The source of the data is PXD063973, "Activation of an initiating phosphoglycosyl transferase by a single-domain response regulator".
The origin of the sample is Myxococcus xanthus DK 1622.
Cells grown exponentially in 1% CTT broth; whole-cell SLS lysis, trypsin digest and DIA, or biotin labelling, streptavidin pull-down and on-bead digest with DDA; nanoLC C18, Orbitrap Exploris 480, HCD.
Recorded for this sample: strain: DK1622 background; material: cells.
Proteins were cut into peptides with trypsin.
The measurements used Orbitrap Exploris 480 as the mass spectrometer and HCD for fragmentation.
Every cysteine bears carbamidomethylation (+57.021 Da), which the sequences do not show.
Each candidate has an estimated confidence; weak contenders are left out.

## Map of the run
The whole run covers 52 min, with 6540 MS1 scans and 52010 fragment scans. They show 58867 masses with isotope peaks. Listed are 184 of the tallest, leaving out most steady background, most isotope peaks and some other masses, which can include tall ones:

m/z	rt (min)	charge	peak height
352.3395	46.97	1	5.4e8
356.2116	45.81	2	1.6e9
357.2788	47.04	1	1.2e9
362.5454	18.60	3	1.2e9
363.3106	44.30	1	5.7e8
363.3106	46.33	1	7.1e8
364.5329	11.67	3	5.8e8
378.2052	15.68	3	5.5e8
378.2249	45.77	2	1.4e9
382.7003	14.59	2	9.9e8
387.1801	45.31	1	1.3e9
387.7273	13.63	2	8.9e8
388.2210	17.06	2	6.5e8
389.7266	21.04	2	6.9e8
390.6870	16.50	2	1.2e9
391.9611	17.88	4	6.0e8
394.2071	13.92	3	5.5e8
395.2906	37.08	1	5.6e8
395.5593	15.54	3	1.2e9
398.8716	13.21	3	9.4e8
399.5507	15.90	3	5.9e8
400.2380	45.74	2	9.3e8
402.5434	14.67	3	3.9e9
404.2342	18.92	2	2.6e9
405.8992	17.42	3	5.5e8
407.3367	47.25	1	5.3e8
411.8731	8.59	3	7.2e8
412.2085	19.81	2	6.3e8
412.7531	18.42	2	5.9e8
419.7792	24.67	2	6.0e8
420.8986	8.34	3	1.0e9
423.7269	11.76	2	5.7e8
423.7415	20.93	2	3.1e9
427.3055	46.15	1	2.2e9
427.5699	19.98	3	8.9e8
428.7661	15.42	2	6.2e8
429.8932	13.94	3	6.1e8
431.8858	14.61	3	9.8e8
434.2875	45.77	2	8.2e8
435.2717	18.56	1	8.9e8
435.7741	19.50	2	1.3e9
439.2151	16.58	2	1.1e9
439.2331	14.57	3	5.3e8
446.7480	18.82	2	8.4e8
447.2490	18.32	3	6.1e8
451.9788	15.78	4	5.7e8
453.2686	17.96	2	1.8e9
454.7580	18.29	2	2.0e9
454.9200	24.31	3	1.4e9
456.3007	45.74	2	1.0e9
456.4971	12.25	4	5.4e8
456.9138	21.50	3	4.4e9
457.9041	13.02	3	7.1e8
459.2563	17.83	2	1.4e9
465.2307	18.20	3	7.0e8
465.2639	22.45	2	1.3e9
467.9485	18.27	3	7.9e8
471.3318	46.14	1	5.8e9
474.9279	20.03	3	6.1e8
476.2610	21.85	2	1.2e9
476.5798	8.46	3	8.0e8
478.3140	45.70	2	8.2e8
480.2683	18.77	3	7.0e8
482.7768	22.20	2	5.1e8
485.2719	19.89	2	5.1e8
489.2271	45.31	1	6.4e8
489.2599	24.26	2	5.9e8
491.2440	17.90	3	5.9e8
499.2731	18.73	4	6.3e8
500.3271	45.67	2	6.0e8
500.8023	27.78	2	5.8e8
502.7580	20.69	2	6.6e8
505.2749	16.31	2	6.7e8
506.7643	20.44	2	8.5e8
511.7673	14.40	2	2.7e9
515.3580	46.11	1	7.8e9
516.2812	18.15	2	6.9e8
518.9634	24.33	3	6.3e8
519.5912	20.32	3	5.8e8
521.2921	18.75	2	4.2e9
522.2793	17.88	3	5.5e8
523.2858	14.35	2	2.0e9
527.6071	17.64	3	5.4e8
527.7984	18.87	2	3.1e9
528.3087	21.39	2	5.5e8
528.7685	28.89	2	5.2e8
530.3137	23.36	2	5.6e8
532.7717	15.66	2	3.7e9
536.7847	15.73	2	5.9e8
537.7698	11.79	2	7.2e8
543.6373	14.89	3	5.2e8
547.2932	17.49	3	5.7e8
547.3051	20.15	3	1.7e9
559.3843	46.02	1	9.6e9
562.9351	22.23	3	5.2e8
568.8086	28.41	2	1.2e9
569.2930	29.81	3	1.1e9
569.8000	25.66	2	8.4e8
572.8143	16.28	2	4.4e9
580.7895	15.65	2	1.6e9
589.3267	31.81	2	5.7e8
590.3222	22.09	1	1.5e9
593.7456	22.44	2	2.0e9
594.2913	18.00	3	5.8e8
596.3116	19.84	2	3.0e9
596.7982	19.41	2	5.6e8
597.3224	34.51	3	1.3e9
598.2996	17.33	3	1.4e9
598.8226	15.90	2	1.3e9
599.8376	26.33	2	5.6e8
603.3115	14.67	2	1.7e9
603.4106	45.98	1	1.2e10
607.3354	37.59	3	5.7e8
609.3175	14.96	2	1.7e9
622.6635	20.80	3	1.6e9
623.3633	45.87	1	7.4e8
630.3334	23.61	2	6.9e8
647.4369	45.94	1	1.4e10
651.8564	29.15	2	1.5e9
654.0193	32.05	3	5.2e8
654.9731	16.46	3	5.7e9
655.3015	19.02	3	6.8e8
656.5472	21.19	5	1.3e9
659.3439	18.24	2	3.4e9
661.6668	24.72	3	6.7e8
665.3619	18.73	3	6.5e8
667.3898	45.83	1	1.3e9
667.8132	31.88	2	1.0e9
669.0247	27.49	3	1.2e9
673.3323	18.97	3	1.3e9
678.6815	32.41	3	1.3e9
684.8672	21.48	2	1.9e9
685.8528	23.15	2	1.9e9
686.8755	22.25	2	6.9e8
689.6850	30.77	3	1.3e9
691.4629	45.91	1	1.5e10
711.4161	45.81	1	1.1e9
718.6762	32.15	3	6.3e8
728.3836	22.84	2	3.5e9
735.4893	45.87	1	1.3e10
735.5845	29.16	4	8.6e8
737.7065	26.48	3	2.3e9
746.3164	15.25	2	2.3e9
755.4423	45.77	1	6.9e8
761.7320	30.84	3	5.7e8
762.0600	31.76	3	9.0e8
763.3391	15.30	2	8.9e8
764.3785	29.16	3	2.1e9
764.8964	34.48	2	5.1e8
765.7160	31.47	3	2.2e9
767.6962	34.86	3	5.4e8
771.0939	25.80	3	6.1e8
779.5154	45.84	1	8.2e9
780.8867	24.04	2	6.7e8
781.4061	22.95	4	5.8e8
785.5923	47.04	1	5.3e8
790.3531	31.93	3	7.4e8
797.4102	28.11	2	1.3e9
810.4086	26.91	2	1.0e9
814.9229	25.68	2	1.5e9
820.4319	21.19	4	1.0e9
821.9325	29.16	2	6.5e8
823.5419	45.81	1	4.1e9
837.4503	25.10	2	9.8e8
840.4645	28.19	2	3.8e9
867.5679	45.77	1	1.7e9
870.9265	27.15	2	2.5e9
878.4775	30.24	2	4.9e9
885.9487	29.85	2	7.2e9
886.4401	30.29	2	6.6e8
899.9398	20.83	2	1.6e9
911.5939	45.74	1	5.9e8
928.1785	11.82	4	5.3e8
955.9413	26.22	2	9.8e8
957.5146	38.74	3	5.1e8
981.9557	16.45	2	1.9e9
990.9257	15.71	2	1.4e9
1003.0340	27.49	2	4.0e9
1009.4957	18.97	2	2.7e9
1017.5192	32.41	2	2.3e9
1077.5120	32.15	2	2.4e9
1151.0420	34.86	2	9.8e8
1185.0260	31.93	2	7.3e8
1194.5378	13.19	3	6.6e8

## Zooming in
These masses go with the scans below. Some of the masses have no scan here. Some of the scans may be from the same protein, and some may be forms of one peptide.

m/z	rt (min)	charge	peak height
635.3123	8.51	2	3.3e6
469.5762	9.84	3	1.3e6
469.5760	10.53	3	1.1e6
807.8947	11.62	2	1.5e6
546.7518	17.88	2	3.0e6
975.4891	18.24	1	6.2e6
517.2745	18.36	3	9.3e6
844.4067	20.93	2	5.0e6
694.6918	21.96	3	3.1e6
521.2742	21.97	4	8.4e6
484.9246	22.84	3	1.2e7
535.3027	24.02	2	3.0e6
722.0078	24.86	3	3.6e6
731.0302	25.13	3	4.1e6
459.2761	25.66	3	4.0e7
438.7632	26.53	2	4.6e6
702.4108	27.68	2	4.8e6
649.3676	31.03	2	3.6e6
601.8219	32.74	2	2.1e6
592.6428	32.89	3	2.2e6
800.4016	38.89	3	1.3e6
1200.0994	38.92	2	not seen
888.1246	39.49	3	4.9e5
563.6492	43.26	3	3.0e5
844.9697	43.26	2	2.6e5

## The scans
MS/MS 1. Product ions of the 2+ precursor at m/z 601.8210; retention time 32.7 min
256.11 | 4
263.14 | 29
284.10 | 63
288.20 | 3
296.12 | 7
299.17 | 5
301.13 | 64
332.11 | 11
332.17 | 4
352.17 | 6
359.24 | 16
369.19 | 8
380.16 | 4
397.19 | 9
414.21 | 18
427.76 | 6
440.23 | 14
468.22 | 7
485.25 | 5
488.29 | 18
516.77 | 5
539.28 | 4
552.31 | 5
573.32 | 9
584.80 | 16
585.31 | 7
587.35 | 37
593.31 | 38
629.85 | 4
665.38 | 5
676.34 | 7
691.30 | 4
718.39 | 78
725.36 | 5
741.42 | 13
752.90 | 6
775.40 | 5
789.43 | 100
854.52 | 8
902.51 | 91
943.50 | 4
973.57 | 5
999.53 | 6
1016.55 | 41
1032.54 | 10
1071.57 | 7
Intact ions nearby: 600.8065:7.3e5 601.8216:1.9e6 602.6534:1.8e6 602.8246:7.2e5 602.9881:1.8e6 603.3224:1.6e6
Peptide call: WNLAMVEAIR
Probability correct: 99%
Peak annotations: 288.20: y2 +IR | 359.24: y3 +A | 488.29: y4 +E | 587.35: y5 +V | 718.39: y6 +M | 789.43: y7 +A | 902.51: y8 +L | 1016.55: y9 +N | 301.13: b2 +WN | 414.21: b3 +L | 485.25: b4 +A | 999.53: y9-NH3 | 284.10: b2-NH3 | 397.19: b3-NH3 | 468.22: b4-NH3 | 593.31: prec-NH3^2 | 299.17: int(NLA)

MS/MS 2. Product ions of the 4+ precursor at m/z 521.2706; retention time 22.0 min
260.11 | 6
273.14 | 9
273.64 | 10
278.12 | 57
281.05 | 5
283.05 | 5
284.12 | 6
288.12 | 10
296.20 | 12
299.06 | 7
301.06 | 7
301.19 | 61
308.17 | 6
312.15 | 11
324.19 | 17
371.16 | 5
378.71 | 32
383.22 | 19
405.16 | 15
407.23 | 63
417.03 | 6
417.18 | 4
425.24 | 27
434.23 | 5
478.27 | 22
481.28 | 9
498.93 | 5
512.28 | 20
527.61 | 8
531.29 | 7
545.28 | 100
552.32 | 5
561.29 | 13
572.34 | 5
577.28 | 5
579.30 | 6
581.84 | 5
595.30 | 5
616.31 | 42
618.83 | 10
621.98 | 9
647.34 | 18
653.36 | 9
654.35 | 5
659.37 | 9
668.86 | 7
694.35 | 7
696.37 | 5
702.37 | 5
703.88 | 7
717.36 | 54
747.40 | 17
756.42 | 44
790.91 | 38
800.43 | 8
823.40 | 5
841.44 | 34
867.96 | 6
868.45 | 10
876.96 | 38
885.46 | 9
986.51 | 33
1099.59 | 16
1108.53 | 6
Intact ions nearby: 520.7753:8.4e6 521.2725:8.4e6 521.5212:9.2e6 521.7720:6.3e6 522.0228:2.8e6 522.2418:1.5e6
Peptide call: LSEATSSIGHITEPLYHAR
Probability correct: 99%
Peak annotations: 383.22: y3 +HAR | 273.64: y4^2 +Y | 659.37: y5 +L | 756.42: y6 +P | 378.71: y6^2 | 885.46: y7 +E | 986.51: y8 +T | 1099.59: y9 +I | 618.83: y10^2 +H | 647.34: y11^2 +G | 703.88: y12^2 +I | 747.40: y13^2 +S | 790.91: y14^2 +S | 527.61: y14^3 | 841.44: y15^2 +T | 561.29: y15^3 | 876.96: y16^2 +A | 434.23: y7-H2O^2 | 867.96: y16-H2O^2 | 312.15: b3-H2O | 288.12: int(SEA) | 308.17: int(IGH) | 868.45: y16-H2O^2 M+1

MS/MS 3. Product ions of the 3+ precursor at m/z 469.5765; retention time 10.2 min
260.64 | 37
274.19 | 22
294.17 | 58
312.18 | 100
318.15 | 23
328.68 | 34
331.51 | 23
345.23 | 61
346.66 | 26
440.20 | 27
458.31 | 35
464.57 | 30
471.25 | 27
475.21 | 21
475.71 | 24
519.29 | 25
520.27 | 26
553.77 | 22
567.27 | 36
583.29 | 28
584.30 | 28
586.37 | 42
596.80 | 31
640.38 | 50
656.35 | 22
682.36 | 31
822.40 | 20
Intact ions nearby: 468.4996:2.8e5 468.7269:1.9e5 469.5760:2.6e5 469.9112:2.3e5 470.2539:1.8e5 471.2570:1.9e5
Peptide call: RHPEDGEQLAVR
Probability correct: 99%
Peak annotations: 274.19: y2 +VR | 345.23: y3 +A | 458.31: y4 +L | 586.37: y5 +Q | 294.17: b2 +RH | 260.64: b4^2 +PE | 318.15: b5^2 +D | 346.66: b6^2 +G | 475.21: b8^2 +EQ | 567.27: b10^2 +LA
Probable second peptide in the scan: KGYAVHAVGVDHR [z=3] - 312.18: y2 | 519.29: b5 | 583.29: y5 | 656.35: b6 | 682.36: y6

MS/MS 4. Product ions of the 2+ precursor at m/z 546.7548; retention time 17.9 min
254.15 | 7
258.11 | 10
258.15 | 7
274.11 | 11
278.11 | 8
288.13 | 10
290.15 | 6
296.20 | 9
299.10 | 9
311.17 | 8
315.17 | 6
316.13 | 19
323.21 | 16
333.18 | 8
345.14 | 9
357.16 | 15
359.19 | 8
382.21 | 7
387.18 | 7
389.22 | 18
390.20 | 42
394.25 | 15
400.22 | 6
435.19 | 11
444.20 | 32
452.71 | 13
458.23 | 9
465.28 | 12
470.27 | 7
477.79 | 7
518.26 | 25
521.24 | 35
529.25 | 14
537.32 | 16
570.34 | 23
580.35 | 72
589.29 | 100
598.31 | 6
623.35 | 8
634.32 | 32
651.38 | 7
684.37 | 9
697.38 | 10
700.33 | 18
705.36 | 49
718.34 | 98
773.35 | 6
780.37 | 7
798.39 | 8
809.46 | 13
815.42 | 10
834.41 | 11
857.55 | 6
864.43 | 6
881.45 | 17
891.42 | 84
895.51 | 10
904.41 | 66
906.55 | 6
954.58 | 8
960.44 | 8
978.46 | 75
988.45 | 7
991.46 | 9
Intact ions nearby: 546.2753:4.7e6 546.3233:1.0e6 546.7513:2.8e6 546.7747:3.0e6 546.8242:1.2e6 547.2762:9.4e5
Peptide call: TSWEAEVDR
Probability correct: 90%
Peak annotations: 290.15: y2 +DR | 389.22: y3 +V | 518.26: y4 +E | 589.29: y5 +A | 718.34: y6 +E | 904.41: y7 +W | 452.71: y7^2 | 991.46: y8 +S | 700.33: y6-H2O | 444.20: y7-NH3^2 | 357.16: b3-H2O
Probable second peptide in the scan: LSGEALMGEGK [z=2] - 258.15: b3 | 333.18: y3 | 390.20: y4 | 458.23: b5 | 521.24: y5 | 634.32: y6 | 705.36: y7 | 891.42: y9 | 978.46: y10

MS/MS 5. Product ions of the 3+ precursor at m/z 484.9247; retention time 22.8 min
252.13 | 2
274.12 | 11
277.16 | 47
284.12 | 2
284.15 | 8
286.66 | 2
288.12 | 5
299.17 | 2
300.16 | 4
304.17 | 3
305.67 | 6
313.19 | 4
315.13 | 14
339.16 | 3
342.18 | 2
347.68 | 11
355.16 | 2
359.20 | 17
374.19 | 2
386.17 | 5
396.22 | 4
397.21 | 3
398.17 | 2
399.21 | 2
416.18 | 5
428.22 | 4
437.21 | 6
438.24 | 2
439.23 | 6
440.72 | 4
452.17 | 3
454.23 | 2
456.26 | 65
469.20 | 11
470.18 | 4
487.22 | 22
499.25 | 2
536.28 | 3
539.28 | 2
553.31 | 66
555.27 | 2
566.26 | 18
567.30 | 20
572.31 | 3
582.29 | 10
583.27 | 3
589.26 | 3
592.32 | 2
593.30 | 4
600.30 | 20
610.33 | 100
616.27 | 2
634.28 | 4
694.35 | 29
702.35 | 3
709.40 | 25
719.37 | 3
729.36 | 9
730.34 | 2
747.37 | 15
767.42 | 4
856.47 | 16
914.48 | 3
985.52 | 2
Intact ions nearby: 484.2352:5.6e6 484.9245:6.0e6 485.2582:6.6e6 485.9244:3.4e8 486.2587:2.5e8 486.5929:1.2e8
Peptide call: LADPAAFSIPASHR
Probability correct: 90%
Peak annotations: 399.21: y3 +SHR | 567.30: y5 +PA | 284.15: y5^2 | 767.42: y7 +SI | 914.48: y8 +F | 985.52: y9 +A | 300.16: b3 +LAD | 397.21: b4 +P | 539.28: b6 +AA
Probable second peptide in the scan: TADQAIFVGPPPSR [z=3] - 288.12: b3 | 359.20: y3 | 416.18: b4 | 456.26: y4 | 487.22: b5 | 553.31: y5 | 600.30: b6 | 610.33: y6 | 709.40: y7 | 747.37: b7 | 856.47: y8

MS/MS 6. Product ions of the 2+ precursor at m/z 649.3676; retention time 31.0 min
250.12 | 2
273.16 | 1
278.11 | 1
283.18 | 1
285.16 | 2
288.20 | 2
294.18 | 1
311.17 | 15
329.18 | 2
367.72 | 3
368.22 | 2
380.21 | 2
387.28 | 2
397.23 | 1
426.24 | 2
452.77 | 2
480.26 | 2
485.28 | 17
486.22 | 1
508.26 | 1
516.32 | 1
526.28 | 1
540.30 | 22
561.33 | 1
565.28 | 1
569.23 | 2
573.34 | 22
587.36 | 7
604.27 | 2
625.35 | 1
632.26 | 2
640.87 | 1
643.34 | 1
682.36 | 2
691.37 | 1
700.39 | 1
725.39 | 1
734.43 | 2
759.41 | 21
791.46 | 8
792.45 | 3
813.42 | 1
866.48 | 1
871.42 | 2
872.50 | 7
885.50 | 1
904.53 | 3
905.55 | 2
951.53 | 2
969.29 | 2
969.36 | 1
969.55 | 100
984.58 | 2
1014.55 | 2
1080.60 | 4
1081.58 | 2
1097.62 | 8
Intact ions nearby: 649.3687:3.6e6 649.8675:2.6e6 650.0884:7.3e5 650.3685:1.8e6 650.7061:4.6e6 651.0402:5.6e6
Peptide call: VTQPLWGEVLR
Probability correct: 99%
Peak annotations: 288.20: y2 +LR | 387.28: y3 +V | 516.32: y4 +E | 573.34: y5 +G | 759.41: y6 +W | 380.21: y6^2 | 872.50: y7 +L | 969.55: y8 +P | 485.28: y8^2 | 1097.62: y9 +Q | 329.18: b3 +VTQ | 426.24: b4 +P | 725.39: b6 +LW | 951.53: y8-H2O | 1080.60: y9-NH3 | 540.30: y9-H2O^2 | 311.17: b3-H2O | 682.36: int(PLWGEV)

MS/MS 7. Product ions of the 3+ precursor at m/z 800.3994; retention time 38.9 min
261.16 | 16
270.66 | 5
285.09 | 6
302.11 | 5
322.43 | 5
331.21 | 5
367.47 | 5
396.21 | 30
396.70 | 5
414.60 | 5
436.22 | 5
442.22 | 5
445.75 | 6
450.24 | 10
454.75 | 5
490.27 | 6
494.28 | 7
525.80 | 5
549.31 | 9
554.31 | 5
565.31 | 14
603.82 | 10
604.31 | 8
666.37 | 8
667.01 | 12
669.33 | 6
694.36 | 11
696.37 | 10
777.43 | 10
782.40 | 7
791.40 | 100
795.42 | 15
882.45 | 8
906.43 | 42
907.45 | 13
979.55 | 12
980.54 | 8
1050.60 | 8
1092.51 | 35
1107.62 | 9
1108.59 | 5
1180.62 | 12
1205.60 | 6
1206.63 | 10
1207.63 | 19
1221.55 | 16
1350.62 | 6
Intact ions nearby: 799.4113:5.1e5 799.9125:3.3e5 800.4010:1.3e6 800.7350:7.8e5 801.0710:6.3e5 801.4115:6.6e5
Peptide call: ELGPAVEVLAAGAEWDPEAYGVR
Probability correct: 99%
Peak annotations: 331.21: y3 +GVR | 494.28: y4 +Y | 565.31: y5 +A | 694.36: y6 +E | 791.40: y7 +P | 396.21: y7^2 | 906.43: y8 +D | 1092.51: y9 +W | 1221.55: y10 +E | 696.37: b7 | 795.42: b8 +V | 979.55: b10 +LA | 1050.60: b11 +A | 1107.62: b12 +G | 450.24: b5-H2O | 549.31: b6-H2O | 777.43: b8-H2O | 302.11: int(WD)

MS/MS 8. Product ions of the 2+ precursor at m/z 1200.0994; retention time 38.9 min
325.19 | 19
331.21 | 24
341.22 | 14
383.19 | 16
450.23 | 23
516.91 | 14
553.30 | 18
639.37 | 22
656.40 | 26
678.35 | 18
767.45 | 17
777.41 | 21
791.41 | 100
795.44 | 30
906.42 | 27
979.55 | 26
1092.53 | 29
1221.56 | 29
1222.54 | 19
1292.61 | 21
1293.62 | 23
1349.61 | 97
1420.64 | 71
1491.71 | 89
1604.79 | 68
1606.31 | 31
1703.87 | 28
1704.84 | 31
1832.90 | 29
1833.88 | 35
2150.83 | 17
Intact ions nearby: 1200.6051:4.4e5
Same neutral mass as scan 7, at another charge and at about the same time. Shared peaks include that scan's b8, b10, y3, y7, y8, y9 and y10.
Peptide call: ELGPAVEVLAAGAEWDPEAYGVR
Probability correct: 99%
Peak annotations: 331.21: y3 +GVR | 791.41: y7 | 906.42: y8 +D | 1092.53: y9 +W | 1221.56: y10 +E | 1292.61: y11 +A | 1349.61: y12 +G | 1420.64: y13 +A | 1491.71: y14 +A | 1604.79: y15 +L | 1703.87: y16 +V | 1832.90: y17 +E | 795.44: b8 | 979.55: b10 +LA | 450.23: b5-H2O | 678.35: b7-H2O | 777.41: b8-H2O | 1293.62: y11 M+1

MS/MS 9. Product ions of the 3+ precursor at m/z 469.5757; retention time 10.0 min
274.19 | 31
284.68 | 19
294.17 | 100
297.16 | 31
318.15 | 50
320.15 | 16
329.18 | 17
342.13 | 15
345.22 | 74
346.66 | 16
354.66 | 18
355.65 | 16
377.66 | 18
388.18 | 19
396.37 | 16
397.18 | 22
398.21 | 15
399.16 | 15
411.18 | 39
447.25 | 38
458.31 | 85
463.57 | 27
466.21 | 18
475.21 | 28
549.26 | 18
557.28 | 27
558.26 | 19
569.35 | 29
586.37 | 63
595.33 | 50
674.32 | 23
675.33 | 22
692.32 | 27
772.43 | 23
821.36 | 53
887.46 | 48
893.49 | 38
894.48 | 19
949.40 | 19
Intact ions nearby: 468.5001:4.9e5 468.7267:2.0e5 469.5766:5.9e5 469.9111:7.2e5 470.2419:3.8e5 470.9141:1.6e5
Same precursor as scan 3 and at about the same time. The peaks in common include scan 3's b2, b5^2, b6^2, b8^2, y2, y3, y4 and y5.
Peptide call: RHPEDGEQLAVR
Probability correct: 99%
Peak annotations: 274.19: y2 +VR | 345.22: y3 +A | 458.31: y4 +L | 586.37: y5 +Q | 772.43: y7 +GE | 887.46: y8 +D | 557.28: y10^2 +PE | 294.17: b2 +RH | 318.15: b5^2 +PED | 692.32: b6 +G | 346.66: b6^2 | 821.36: b7 +E | 411.18: b7^2 | 475.21: b8^2 +Q | 569.35: y5-NH3 | 558.26: b10-H2O^2 | 463.57: prec-H2O^3 | 342.13: int(PED)

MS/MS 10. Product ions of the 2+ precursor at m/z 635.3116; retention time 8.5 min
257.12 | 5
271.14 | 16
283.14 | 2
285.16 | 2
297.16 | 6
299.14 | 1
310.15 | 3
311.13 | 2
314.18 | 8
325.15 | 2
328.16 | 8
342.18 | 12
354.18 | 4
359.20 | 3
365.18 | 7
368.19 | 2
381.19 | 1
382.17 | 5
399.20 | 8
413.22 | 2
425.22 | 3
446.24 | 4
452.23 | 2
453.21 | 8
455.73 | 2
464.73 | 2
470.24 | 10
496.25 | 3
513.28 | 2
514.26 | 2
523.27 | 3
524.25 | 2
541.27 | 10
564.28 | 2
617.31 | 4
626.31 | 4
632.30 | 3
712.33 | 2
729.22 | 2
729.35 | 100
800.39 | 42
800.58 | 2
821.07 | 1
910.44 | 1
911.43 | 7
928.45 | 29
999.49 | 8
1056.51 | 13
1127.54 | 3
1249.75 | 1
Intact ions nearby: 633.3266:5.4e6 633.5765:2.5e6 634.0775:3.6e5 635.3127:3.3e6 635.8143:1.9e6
Peptide call: AAAGAQAPGEAEAR
Probability correct: 99%
Peak annotations: 446.24: y4 | 632.30: y6 +GE | 729.35: y7 +P | 365.18: y7^2 | 800.39: y8 +A | 928.45: y9 +Q | 464.73: y9^2 | 999.49: y10 +A | 1056.51: y11 +G | 1127.54: y12 +A | 564.28: y12^2 | 271.14: b4 | 342.18: b5 +A | 470.24: b6 +Q | 541.27: b7 +A | 712.33: y7-NH3 | 910.44: y9-H2O | 911.43: y9-NH3 | 455.73: y9-H2O^2 | 452.23: b6-H2O | 453.21: b6-NH3 | 523.27: b7-H2O | 524.25: b7-NH3 | 314.18: a5 | 513.28: a7 | 626.31: prec-H2O^2 | 257.12: int(GAQ) | 297.16: int(QAP) | 328.16: int(AGAQ) | 354.18: int(QAPG) | 368.19: int(AQAP)

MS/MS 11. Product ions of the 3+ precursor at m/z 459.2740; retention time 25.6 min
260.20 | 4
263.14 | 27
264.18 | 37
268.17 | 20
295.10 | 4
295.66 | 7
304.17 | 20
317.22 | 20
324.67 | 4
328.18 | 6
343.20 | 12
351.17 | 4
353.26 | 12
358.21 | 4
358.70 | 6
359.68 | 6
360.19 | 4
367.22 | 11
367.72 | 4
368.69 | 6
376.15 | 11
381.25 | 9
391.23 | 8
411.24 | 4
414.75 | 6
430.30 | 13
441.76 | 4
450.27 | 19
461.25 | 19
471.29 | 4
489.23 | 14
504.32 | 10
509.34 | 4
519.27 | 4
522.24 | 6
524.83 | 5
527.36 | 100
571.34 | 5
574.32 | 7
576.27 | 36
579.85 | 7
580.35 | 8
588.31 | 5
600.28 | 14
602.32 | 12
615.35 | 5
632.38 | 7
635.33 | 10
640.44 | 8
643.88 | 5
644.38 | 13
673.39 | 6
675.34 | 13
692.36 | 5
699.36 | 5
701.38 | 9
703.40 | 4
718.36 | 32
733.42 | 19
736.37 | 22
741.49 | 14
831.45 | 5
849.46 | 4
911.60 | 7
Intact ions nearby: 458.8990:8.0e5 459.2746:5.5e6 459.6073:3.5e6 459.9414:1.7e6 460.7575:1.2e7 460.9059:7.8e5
Peptide call: AQQHGITIPLGLK
Probability correct: 99%
Peak annotations: 260.20: y2 +LK | 317.22: y3 +G | 430.30: y4 +L | 527.36: y5 +P | 264.18: y5^2 | 640.44: y6 +I | 741.49: y7 +T | 911.60: y9 +GI | 524.83: y10^2 +H | 522.24: b5 | 635.33: b6 +I | 736.37: b7 +T | 368.69: b7^2 | 849.46: b8 +I | 615.35: b12^2 | 579.85: y11-H2O^2 | 580.35: y11-NH3^2 | 643.88: y12-H2O^2 | 644.38: y12-NH3^2 | 718.36: b7-H2O | 359.68: b7-H2O^2 | 831.45: b8-H2O | 268.17: int(PLG)
Probable second peptide in the scan: LPYDLVVDGQTR [z=3] - 461.25: y4 | 489.23: b4 | 576.27: y5 | 602.32: b5 | 675.34: y6

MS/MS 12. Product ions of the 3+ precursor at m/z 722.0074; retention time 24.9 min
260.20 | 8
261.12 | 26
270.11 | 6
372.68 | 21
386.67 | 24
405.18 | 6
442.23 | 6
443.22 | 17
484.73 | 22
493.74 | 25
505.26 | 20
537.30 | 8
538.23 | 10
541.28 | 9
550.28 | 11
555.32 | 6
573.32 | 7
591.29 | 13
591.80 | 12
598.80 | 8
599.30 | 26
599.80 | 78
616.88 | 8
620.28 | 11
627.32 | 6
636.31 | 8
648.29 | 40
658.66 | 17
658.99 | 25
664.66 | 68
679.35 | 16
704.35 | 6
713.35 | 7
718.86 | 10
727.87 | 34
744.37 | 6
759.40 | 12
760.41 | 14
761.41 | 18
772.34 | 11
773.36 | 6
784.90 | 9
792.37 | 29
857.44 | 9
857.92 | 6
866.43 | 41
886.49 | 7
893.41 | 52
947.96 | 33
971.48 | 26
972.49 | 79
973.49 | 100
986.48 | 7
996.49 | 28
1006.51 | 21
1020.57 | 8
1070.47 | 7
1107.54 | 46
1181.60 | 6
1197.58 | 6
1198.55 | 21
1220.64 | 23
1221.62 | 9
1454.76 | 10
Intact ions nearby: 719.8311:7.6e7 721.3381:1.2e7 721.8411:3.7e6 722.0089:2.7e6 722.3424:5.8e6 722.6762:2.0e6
Peptide call: GDPYYNPHLTLTATDCGLR
Probability correct: 99%
Peak annotations: 505.26: y4 | 620.28: y5 +D | 792.37: y7 +AT | 893.41: y8 +T | 1006.51: y9 +L | 1107.54: y10 +T | 1220.64: y11 +L | 679.35: y12^2 +H | 1454.76: y13 +P | 727.87: y13^2 | 784.90: y14^2 +N | 866.43: y15^2 +Y | 947.96: y16^2 +Y | 996.49: y17^2 +P | 664.66: y17^3 | 270.11: b3 +GDP | 636.31: b11^2 | 718.86: y13-H2O^2 | 857.92: y15-NH3^2 | 713.35: b13-H2O^2 | 538.23: int(PYYN) | 772.34: int(PYYNPH)

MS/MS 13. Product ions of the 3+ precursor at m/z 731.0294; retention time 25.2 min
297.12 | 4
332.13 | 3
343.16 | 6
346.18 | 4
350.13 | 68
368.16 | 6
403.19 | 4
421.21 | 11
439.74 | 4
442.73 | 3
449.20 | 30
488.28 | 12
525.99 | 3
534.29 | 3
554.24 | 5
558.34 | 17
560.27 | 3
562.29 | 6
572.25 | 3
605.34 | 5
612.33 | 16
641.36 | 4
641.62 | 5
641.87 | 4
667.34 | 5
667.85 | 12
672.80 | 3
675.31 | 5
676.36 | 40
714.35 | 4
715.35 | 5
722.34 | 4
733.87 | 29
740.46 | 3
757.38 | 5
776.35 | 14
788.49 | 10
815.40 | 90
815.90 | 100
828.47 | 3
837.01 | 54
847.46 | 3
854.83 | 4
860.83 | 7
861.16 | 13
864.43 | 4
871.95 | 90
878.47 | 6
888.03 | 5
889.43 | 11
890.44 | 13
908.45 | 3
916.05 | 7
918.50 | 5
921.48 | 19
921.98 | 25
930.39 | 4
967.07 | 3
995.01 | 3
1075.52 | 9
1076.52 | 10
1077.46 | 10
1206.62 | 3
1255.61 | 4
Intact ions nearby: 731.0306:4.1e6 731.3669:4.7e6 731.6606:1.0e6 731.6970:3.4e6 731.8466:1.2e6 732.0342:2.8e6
Peptide call: SDFVIYDQPNVRPGDIEAR
Probability correct: 99%
Peak annotations: 488.28: y4 | 757.38: y7 +PGD | 612.33: y11^2 | 676.36: y12^2 +Q | 733.87: y13^2 +D | 815.40: y14^2 +Y | 871.95: y15^2 +I | 921.48: y16^2 +V | 995.01: y17^2 +F | 350.13: b3 +SDF | 449.20: b4 +V | 562.29: b5 +I | 1206.62: y11-NH3 | 667.85: y12-NH3^2 | 332.13: b3-H2O | 421.21: a4 | 534.29: a5 | 815.90: y14^2 M+1 | 921.98: y16^2 M+1

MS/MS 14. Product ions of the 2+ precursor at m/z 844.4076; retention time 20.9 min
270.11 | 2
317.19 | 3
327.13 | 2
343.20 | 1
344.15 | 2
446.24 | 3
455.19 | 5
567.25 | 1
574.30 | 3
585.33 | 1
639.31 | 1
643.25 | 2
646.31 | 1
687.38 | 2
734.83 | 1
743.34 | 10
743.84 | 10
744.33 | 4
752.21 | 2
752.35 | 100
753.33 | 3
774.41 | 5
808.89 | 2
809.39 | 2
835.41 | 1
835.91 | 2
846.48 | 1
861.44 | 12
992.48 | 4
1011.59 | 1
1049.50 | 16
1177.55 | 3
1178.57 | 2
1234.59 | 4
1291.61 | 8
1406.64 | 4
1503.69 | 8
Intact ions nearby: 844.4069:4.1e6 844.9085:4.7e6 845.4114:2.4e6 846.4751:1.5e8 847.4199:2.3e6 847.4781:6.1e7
Peptide call: ALPDGGQGMSSLQEAAR
Probability correct: 99%
Peak annotations: 317.19: y3 +AAR | 446.24: y4 +E | 574.30: y5 +Q | 687.38: y6 +L | 774.41: y7 +S | 861.44: y8 +S | 992.48: y9 +M | 1049.50: y10 +G | 1177.55: y11 +Q | 1234.59: y12 +G | 1291.61: y13 +G | 646.31: y13^2 | 1406.64: y14 +D | 1503.69: y15 +P | 752.35: y15^2 | 808.89: y16^2 +L | 639.31: b7 | 743.34: y15-H2O^2 | 743.84: y15-NH3^2 | 835.41: prec-H2O^2 | 270.11: int(PDG) | 327.13: int(PDGG) | 455.19: int(PDGGQ) | 809.39: y16^2 M+1 | 835.91: prec-H2O^2 M+1

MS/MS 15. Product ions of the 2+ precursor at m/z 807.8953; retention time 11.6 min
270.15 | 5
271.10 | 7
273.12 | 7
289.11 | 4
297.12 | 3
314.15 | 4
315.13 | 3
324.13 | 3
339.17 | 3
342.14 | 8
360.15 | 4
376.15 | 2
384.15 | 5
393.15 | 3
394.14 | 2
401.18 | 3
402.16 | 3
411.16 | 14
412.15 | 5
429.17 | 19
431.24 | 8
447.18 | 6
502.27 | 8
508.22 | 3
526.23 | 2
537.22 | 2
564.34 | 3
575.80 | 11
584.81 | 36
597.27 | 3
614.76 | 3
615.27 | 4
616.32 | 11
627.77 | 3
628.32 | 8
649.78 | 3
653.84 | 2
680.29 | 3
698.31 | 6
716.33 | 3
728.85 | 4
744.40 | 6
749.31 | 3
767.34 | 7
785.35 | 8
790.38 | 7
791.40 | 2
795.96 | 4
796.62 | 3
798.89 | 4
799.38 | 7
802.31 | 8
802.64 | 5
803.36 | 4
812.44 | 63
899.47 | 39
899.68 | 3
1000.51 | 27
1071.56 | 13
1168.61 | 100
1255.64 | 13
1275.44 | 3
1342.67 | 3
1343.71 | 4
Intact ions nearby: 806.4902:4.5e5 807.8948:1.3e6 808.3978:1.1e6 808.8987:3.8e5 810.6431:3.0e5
Peptide call: ASGGSSPATSPVNAGQAR
Probability correct: 99%
Peak annotations: 431.24: y4 | 502.27: y5 +A | 616.32: y6 +N | 812.44: y8 +PV | 899.47: y9 +S | 1000.51: y10 +T | 1071.56: y11 +A | 1168.61: y12 +P | 584.81: y12^2 | 1255.64: y13 +S | 628.32: y13^2 | 1342.67: y14 +S | 728.85: y16^2 +GG | 273.12: b4 | 360.15: b5 +S | 447.18: b6 +S | 615.27: b8 +PA | 716.33: b9 +T | 803.36: b10 +S | 575.80: y12-H2O^2 | 342.14: b5-H2O | 429.17: b6-H2O | 526.23: b7-H2O | 597.27: b8-H2O | 698.31: b9-H2O | 785.35: b10-H2O | 798.89: prec-H2O^2 | 799.38: prec-NH3^2 | 270.15: int(PAT) | 289.11: int(SGGS)

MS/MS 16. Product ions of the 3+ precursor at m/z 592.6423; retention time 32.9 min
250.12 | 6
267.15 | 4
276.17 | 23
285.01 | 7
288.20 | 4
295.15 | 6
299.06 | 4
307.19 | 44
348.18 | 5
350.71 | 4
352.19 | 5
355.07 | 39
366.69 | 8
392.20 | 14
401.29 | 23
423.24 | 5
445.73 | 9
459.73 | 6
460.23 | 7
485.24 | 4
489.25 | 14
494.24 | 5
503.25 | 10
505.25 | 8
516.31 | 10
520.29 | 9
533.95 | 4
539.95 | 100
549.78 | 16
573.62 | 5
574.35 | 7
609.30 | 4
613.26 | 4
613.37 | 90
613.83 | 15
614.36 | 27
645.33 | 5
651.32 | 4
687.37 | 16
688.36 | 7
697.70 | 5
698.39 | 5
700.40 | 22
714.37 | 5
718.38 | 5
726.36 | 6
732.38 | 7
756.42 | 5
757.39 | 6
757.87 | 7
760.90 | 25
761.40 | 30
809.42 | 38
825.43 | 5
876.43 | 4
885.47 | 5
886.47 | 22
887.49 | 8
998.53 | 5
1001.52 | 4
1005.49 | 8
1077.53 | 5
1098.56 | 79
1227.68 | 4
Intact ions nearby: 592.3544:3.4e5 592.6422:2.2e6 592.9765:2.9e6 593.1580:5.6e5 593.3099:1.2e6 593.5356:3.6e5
Peptide call: SAPFFKPDWSPDLLR
Probability correct: 99%
Peak annotations: 288.20: y2 +LR | 401.29: y3 +L | 516.31: y4 +D | 613.37: y5 +P | 307.19: y5^2 | 700.40: y6 +S | 350.71: y6^2 | 886.47: y7 +W | 1001.52: y8 +D | 1098.56: y9 +P | 549.78: y9^2 | 613.83: y10^2 +K | 687.37: y11^2 +F | 760.90: y12^2 +F | 809.42: y13^2 +P | 539.95: y13^3 | 445.73: b8^2 | 267.15: int(FF-CO) | 276.17: int(FK) | 295.15: int(FF) | 392.20: int(PFF) | 520.29: int(PFFK) | 732.38: int(PFFKPD) | 761.40: y12^2 M+1

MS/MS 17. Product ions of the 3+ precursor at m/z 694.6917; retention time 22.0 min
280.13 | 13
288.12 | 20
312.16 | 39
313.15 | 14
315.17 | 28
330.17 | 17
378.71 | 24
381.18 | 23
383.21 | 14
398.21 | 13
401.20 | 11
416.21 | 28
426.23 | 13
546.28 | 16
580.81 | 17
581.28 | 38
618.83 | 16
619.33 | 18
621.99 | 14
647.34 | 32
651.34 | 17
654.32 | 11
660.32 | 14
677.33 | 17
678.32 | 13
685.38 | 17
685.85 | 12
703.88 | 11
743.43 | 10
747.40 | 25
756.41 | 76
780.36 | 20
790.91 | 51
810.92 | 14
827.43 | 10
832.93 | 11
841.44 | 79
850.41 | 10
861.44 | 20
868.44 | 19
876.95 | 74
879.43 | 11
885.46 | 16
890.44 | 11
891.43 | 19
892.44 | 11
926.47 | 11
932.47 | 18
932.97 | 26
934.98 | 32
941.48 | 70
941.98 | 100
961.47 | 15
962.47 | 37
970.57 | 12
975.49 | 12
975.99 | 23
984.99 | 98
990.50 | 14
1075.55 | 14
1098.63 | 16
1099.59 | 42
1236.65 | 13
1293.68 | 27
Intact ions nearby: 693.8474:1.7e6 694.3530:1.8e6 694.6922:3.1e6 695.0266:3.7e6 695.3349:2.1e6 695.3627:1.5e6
Same neutral mass as scan 2, at another charge and at about the same time. The peaks in common include that scan's y9, y10^2, y11^2, y12^2, y13^2, y14^2, y15^2 and y16^2.
Peptide call: LSEATSSIGHITEPLYHAR
Probability correct: 99%
Peak annotations: 546.28: y4 | 756.41: y6 +PL | 378.71: y6^2 | 885.46: y7 +E | 1099.59: y9 +IT | 1236.65: y10 +H | 618.83: y10^2 | 1293.68: y11 +G | 647.34: y11^2 | 703.88: y12^2 +I | 747.40: y13^2 +S | 790.91: y14^2 +S | 841.44: y15^2 +T | 876.95: y16^2 +A | 941.48: y17^2 +E | 984.99: y18^2 +S | 330.17: b3 +LSE | 401.20: b4 +A | 868.44: y7-NH3 | 832.93: y15-NH3^2 | 932.47: y17-H2O^2 | 932.97: y17-NH3^2 | 975.99: y18-H2O^2 | 312.16: b3-H2O | 288.12: int(SEA) | 619.33: y10^2 M+1 | 941.98: y17^2 M+1

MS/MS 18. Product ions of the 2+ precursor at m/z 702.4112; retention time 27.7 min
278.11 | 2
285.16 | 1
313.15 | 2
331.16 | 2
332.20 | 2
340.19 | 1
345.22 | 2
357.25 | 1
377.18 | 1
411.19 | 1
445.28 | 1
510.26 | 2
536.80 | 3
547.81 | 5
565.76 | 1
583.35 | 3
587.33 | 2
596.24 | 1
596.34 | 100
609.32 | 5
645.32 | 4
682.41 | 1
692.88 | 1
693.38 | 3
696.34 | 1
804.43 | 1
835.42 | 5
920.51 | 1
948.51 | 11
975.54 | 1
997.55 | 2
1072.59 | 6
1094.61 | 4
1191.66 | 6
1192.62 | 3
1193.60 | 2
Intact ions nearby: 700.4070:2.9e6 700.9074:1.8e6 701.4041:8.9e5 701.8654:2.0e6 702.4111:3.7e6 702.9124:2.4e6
Peptide call: IVPPSEVVPEIPK
Probability correct: 99%
Peak annotations: 357.25: y3 +IPK | 583.35: y5 +PE | 682.41: y6 +V | 997.55: y9 +SEV | 1094.61: y10 +P | 547.81: y10^2 | 1191.66: y11 +P | 596.34: y11^2 | 587.33: y11-H2O^2 | 340.19: int(PEI) | 411.19: int(PPSE) | 510.26: int(PPSEV) | 609.32: int(PPSEVV)

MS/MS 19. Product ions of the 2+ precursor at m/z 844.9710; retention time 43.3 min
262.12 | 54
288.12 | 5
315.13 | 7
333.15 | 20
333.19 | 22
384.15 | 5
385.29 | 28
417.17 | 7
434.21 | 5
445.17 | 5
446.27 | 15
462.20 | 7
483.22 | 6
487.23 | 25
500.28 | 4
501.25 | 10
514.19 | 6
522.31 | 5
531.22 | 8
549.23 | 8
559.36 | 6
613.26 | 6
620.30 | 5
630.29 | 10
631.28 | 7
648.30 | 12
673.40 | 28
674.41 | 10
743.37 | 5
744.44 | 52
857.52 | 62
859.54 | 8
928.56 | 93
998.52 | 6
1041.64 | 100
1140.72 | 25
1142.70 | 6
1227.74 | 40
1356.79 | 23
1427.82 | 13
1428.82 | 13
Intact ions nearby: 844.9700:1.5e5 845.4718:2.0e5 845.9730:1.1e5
Peptide call: FNAESVLALANLLGTR
Probability correct: 99%
Peak annotations: 333.19: y3 +GTR | 446.27: y4 +L | 559.36: y5 +L | 673.40: y6 +N | 744.44: y7 +A | 857.52: y8 +L | 928.56: y9 +A | 1041.64: y10 +L | 1140.72: y11 +V | 1227.74: y12 +S | 1356.79: y13 +E | 1427.82: y14 +A | 262.12: b2 +FN | 333.15: b3 +A | 462.20: b4 +E | 549.23: b5 +S | 648.30: b6 +V | 445.17: b4-NH3 | 531.22: b5-H2O | 630.29: b6-H2O | 631.28: b6-NH3 | 743.37: b7-H2O | 998.52: b10-H2O | 434.21: a4 | 620.30: a6 | 315.13: int(NAE) | 1428.82: y14 M+1

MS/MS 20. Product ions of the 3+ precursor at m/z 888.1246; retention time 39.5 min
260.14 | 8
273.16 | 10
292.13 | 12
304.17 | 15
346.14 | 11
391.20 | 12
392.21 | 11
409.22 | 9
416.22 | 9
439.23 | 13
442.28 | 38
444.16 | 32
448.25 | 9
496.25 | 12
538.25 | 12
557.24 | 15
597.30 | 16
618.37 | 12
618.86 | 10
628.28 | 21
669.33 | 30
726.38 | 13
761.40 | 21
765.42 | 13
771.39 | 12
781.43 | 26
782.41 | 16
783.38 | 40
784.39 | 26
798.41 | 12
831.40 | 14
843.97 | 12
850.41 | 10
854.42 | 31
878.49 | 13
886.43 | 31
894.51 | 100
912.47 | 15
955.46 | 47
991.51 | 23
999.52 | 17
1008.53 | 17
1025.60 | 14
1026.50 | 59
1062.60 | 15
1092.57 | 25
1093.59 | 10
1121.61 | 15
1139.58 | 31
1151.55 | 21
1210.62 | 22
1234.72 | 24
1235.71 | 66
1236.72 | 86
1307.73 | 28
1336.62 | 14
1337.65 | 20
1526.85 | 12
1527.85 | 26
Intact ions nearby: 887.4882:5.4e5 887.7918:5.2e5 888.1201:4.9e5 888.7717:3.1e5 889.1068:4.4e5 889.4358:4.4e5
Peptide call: RPEDVALLPACDLALATAWTSAYR with an M+2 precursor
Probability correct: 99%
Peak annotations: 409.22: y3 +AYR | 496.25: y4 +S | 783.38: y6 +WT | 854.42: y7 +A | 955.46: y8 +T | 1026.50: y9 +A | 1139.58: y10 +L | 1210.62: y11 +A | 597.30: b5 | 781.43: b7 +AL | 894.51: b8 +L | 1062.60: b10 +PA | 1337.65: b12 +CD | 669.33: b12^2 | 761.40: b14^2 +LA | 444.16: int(PACD) | 557.24: int(PACDL) | 628.28: int(PACDLA)

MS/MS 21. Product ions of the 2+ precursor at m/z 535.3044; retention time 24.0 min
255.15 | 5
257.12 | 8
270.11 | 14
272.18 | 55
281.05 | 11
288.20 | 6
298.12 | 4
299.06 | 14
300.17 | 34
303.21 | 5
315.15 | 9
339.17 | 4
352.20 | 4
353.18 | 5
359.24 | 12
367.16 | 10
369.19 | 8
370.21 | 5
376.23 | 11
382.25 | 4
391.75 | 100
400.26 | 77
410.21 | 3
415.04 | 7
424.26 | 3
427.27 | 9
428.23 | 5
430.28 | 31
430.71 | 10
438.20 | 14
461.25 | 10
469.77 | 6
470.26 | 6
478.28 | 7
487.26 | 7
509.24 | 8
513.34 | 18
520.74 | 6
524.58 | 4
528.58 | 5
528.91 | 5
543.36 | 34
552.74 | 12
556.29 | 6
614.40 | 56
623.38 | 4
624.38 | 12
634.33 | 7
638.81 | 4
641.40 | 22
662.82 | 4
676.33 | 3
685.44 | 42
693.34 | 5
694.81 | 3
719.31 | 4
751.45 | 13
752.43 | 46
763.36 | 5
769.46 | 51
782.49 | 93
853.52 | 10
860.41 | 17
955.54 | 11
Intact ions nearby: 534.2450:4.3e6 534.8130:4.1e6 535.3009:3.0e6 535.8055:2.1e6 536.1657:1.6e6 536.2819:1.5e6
Peptide call: ESAPAALAALR
Probability correct: 99%
Peak annotations: 288.20: y2 +LR | 359.24: y3 +A | 430.28: y4 +A | 543.36: y5 +L | 614.40: y6 +A | 685.44: y7 +A | 782.49: y8 +P | 391.75: y8^2 | 853.52: y9 +A | 427.27: y9^2 | 270.11: b3-H2O | 367.16: b4-H2O | 438.20: b5-H2O | 509.24: b6-H2O | 424.26: int(PAALA)

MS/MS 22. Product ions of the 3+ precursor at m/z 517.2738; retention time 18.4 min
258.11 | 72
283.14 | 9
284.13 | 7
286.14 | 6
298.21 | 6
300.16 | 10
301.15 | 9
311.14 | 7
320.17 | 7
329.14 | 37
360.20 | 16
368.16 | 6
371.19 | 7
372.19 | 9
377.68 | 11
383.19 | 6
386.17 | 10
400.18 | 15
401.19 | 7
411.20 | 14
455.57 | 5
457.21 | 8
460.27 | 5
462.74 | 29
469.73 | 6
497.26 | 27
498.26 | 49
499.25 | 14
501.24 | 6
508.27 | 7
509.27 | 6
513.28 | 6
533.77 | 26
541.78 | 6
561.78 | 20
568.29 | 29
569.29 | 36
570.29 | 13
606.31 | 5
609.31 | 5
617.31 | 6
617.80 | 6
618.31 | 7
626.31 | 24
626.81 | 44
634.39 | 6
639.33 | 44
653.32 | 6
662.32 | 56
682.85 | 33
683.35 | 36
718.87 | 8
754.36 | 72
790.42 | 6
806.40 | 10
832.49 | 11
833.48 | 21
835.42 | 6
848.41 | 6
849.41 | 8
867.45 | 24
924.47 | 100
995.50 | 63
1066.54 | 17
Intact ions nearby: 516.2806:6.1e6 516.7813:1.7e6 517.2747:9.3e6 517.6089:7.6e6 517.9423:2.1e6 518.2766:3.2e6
Peptide call: IIADAAAGLDAAHNAR
Probability correct: 99%
Peak annotations: 360.20: y3 +NAR | 497.26: y4 +H | 568.29: y5 +A | 639.33: y6 +A | 320.17: y6^2 | 754.36: y7 +D | 377.68: y7^2 | 867.45: y8 +L | 924.47: y9 +G | 462.74: y9^2 | 995.50: y10 +A | 498.26: y10^2 | 1066.54: y11 +A | 533.77: y11^2 | 569.29: y12^2 +A | 626.81: y13^2 +D | 662.32: y14^2 +A | 718.87: y15^2 +I | 298.21: b3 +IIA | 617.80: y13-H2O^2 | 653.32: y14-H2O^2 | 258.11: int(ADA) | 286.14: int(GLD) | 300.16: int(IAD) | 329.14: int(ADAA) | 371.19: int(IADA)

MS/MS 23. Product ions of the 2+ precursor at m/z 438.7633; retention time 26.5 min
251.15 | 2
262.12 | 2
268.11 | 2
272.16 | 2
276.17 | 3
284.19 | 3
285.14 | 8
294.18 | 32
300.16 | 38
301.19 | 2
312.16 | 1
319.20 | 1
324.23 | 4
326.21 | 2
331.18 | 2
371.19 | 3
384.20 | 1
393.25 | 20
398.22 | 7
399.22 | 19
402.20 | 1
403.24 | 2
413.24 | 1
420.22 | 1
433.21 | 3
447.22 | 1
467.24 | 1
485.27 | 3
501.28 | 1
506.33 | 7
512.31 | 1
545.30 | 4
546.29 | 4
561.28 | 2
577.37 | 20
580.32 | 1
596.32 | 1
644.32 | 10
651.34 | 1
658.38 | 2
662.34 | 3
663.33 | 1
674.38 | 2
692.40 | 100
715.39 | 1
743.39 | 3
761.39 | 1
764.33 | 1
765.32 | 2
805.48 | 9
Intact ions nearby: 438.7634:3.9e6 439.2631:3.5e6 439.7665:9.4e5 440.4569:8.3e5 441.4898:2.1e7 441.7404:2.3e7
Peptide call: ALDAIVFK
Probability correct: 99%
Peak annotations: 294.18: y2 +FK | 393.25: y3 +V | 506.33: y4 +I | 577.37: y5 +A | 692.40: y6 +D | 805.48: y7 +L | 403.24: y7^2 | 300.16: b3 +ALD | 371.19: b4 +A | 276.17: y2-H2O | 674.38: y6-H2O | 272.16: a3 | 284.19: int(AIV) | 399.22: int(DAIV) | 413.24: int(LDAI)

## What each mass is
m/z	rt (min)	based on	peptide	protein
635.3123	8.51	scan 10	AAAGAQAPGEAEAR	rfbC
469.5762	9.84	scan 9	RHPEDGEQLAVR	rfbC
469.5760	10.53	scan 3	RHPEDGEQLAVR	rfbC
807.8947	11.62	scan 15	ASGGSSPATSPVNAGQAR	Serine/threonine protein kinase (Q1CZR2)
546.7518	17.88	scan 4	TSWEAEVDR	rfbC
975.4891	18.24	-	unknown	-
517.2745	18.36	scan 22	IIADAAAGLDAAHNAR	Serine/threonine protein kinase (Q1CZR2)
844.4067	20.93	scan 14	ALPDGGQGMSSLQEAAR	rfbC
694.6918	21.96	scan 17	LSEATSSIGHITEPLYHAR	rfbC
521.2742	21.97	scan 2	LSEATSSIGHITEPLYHAR	rfbC
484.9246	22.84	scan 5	LADPAAFSIPASHR	rfbC
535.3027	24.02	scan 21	ESAPAALAALR	rfbC
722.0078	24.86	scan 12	GDPYYNPHLTLTATDCGLR	rfbC
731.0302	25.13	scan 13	SDFVIYDQPNVRPGDIEAR	rfbC
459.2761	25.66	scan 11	AQQHGITIPLGLK	Serine/threonine protein kinase (Q1CZR2)
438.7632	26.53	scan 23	ALDAIVFK	Serine/threonine protein kinase (Q1CZR2)
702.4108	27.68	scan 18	IVPPSEVVPEIPK	Serine/threonine protein kinase (Q1CZR2)
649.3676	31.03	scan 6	VTQPLWGEVLR	rfbC
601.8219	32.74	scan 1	WNLAMVEAIR	rfbC
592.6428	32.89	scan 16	SAPFFKPDWSPDLLR	rfbC
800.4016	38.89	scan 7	ELGPAVEVLAAGAEWDPEAYGVR	rfbC
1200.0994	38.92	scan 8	ELGPAVEVLAAGAEWDPEAYGVR	rfbC
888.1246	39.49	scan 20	RPEDVALLPACDLALATAWTSAYR with an M+2 precursor	rfbC
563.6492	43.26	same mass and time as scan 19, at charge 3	FNAESVLALANLLGTR	rfbC
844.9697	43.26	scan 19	FNAESVLALANLLGTR	rfbC

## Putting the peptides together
- Scans 1, 2, 3, 4, 5, 6, 7, 8, 9, 10, 12, 13, 14, 16, 17, 19, 20 and 21: 15 peptides of O-antigen biosynthesis protein RfbC (rfbC, Q50864). These scans cover residues 63-93, 204-227, 251-261, 266-281, 449-463, 501-519, 823-853, 896-906, 946-964, 981-1004, 1115-1137 and 1240-1248 of its 1275 residues.
- Scans 11, 15, 18, 22 and 23: 5 peptides of Serine/threonine protein kinase (MXAN_5976, Q1CZR2). These scans cover residues 114-126, 129-144, 250-270 and 349-366 of its 401 residues.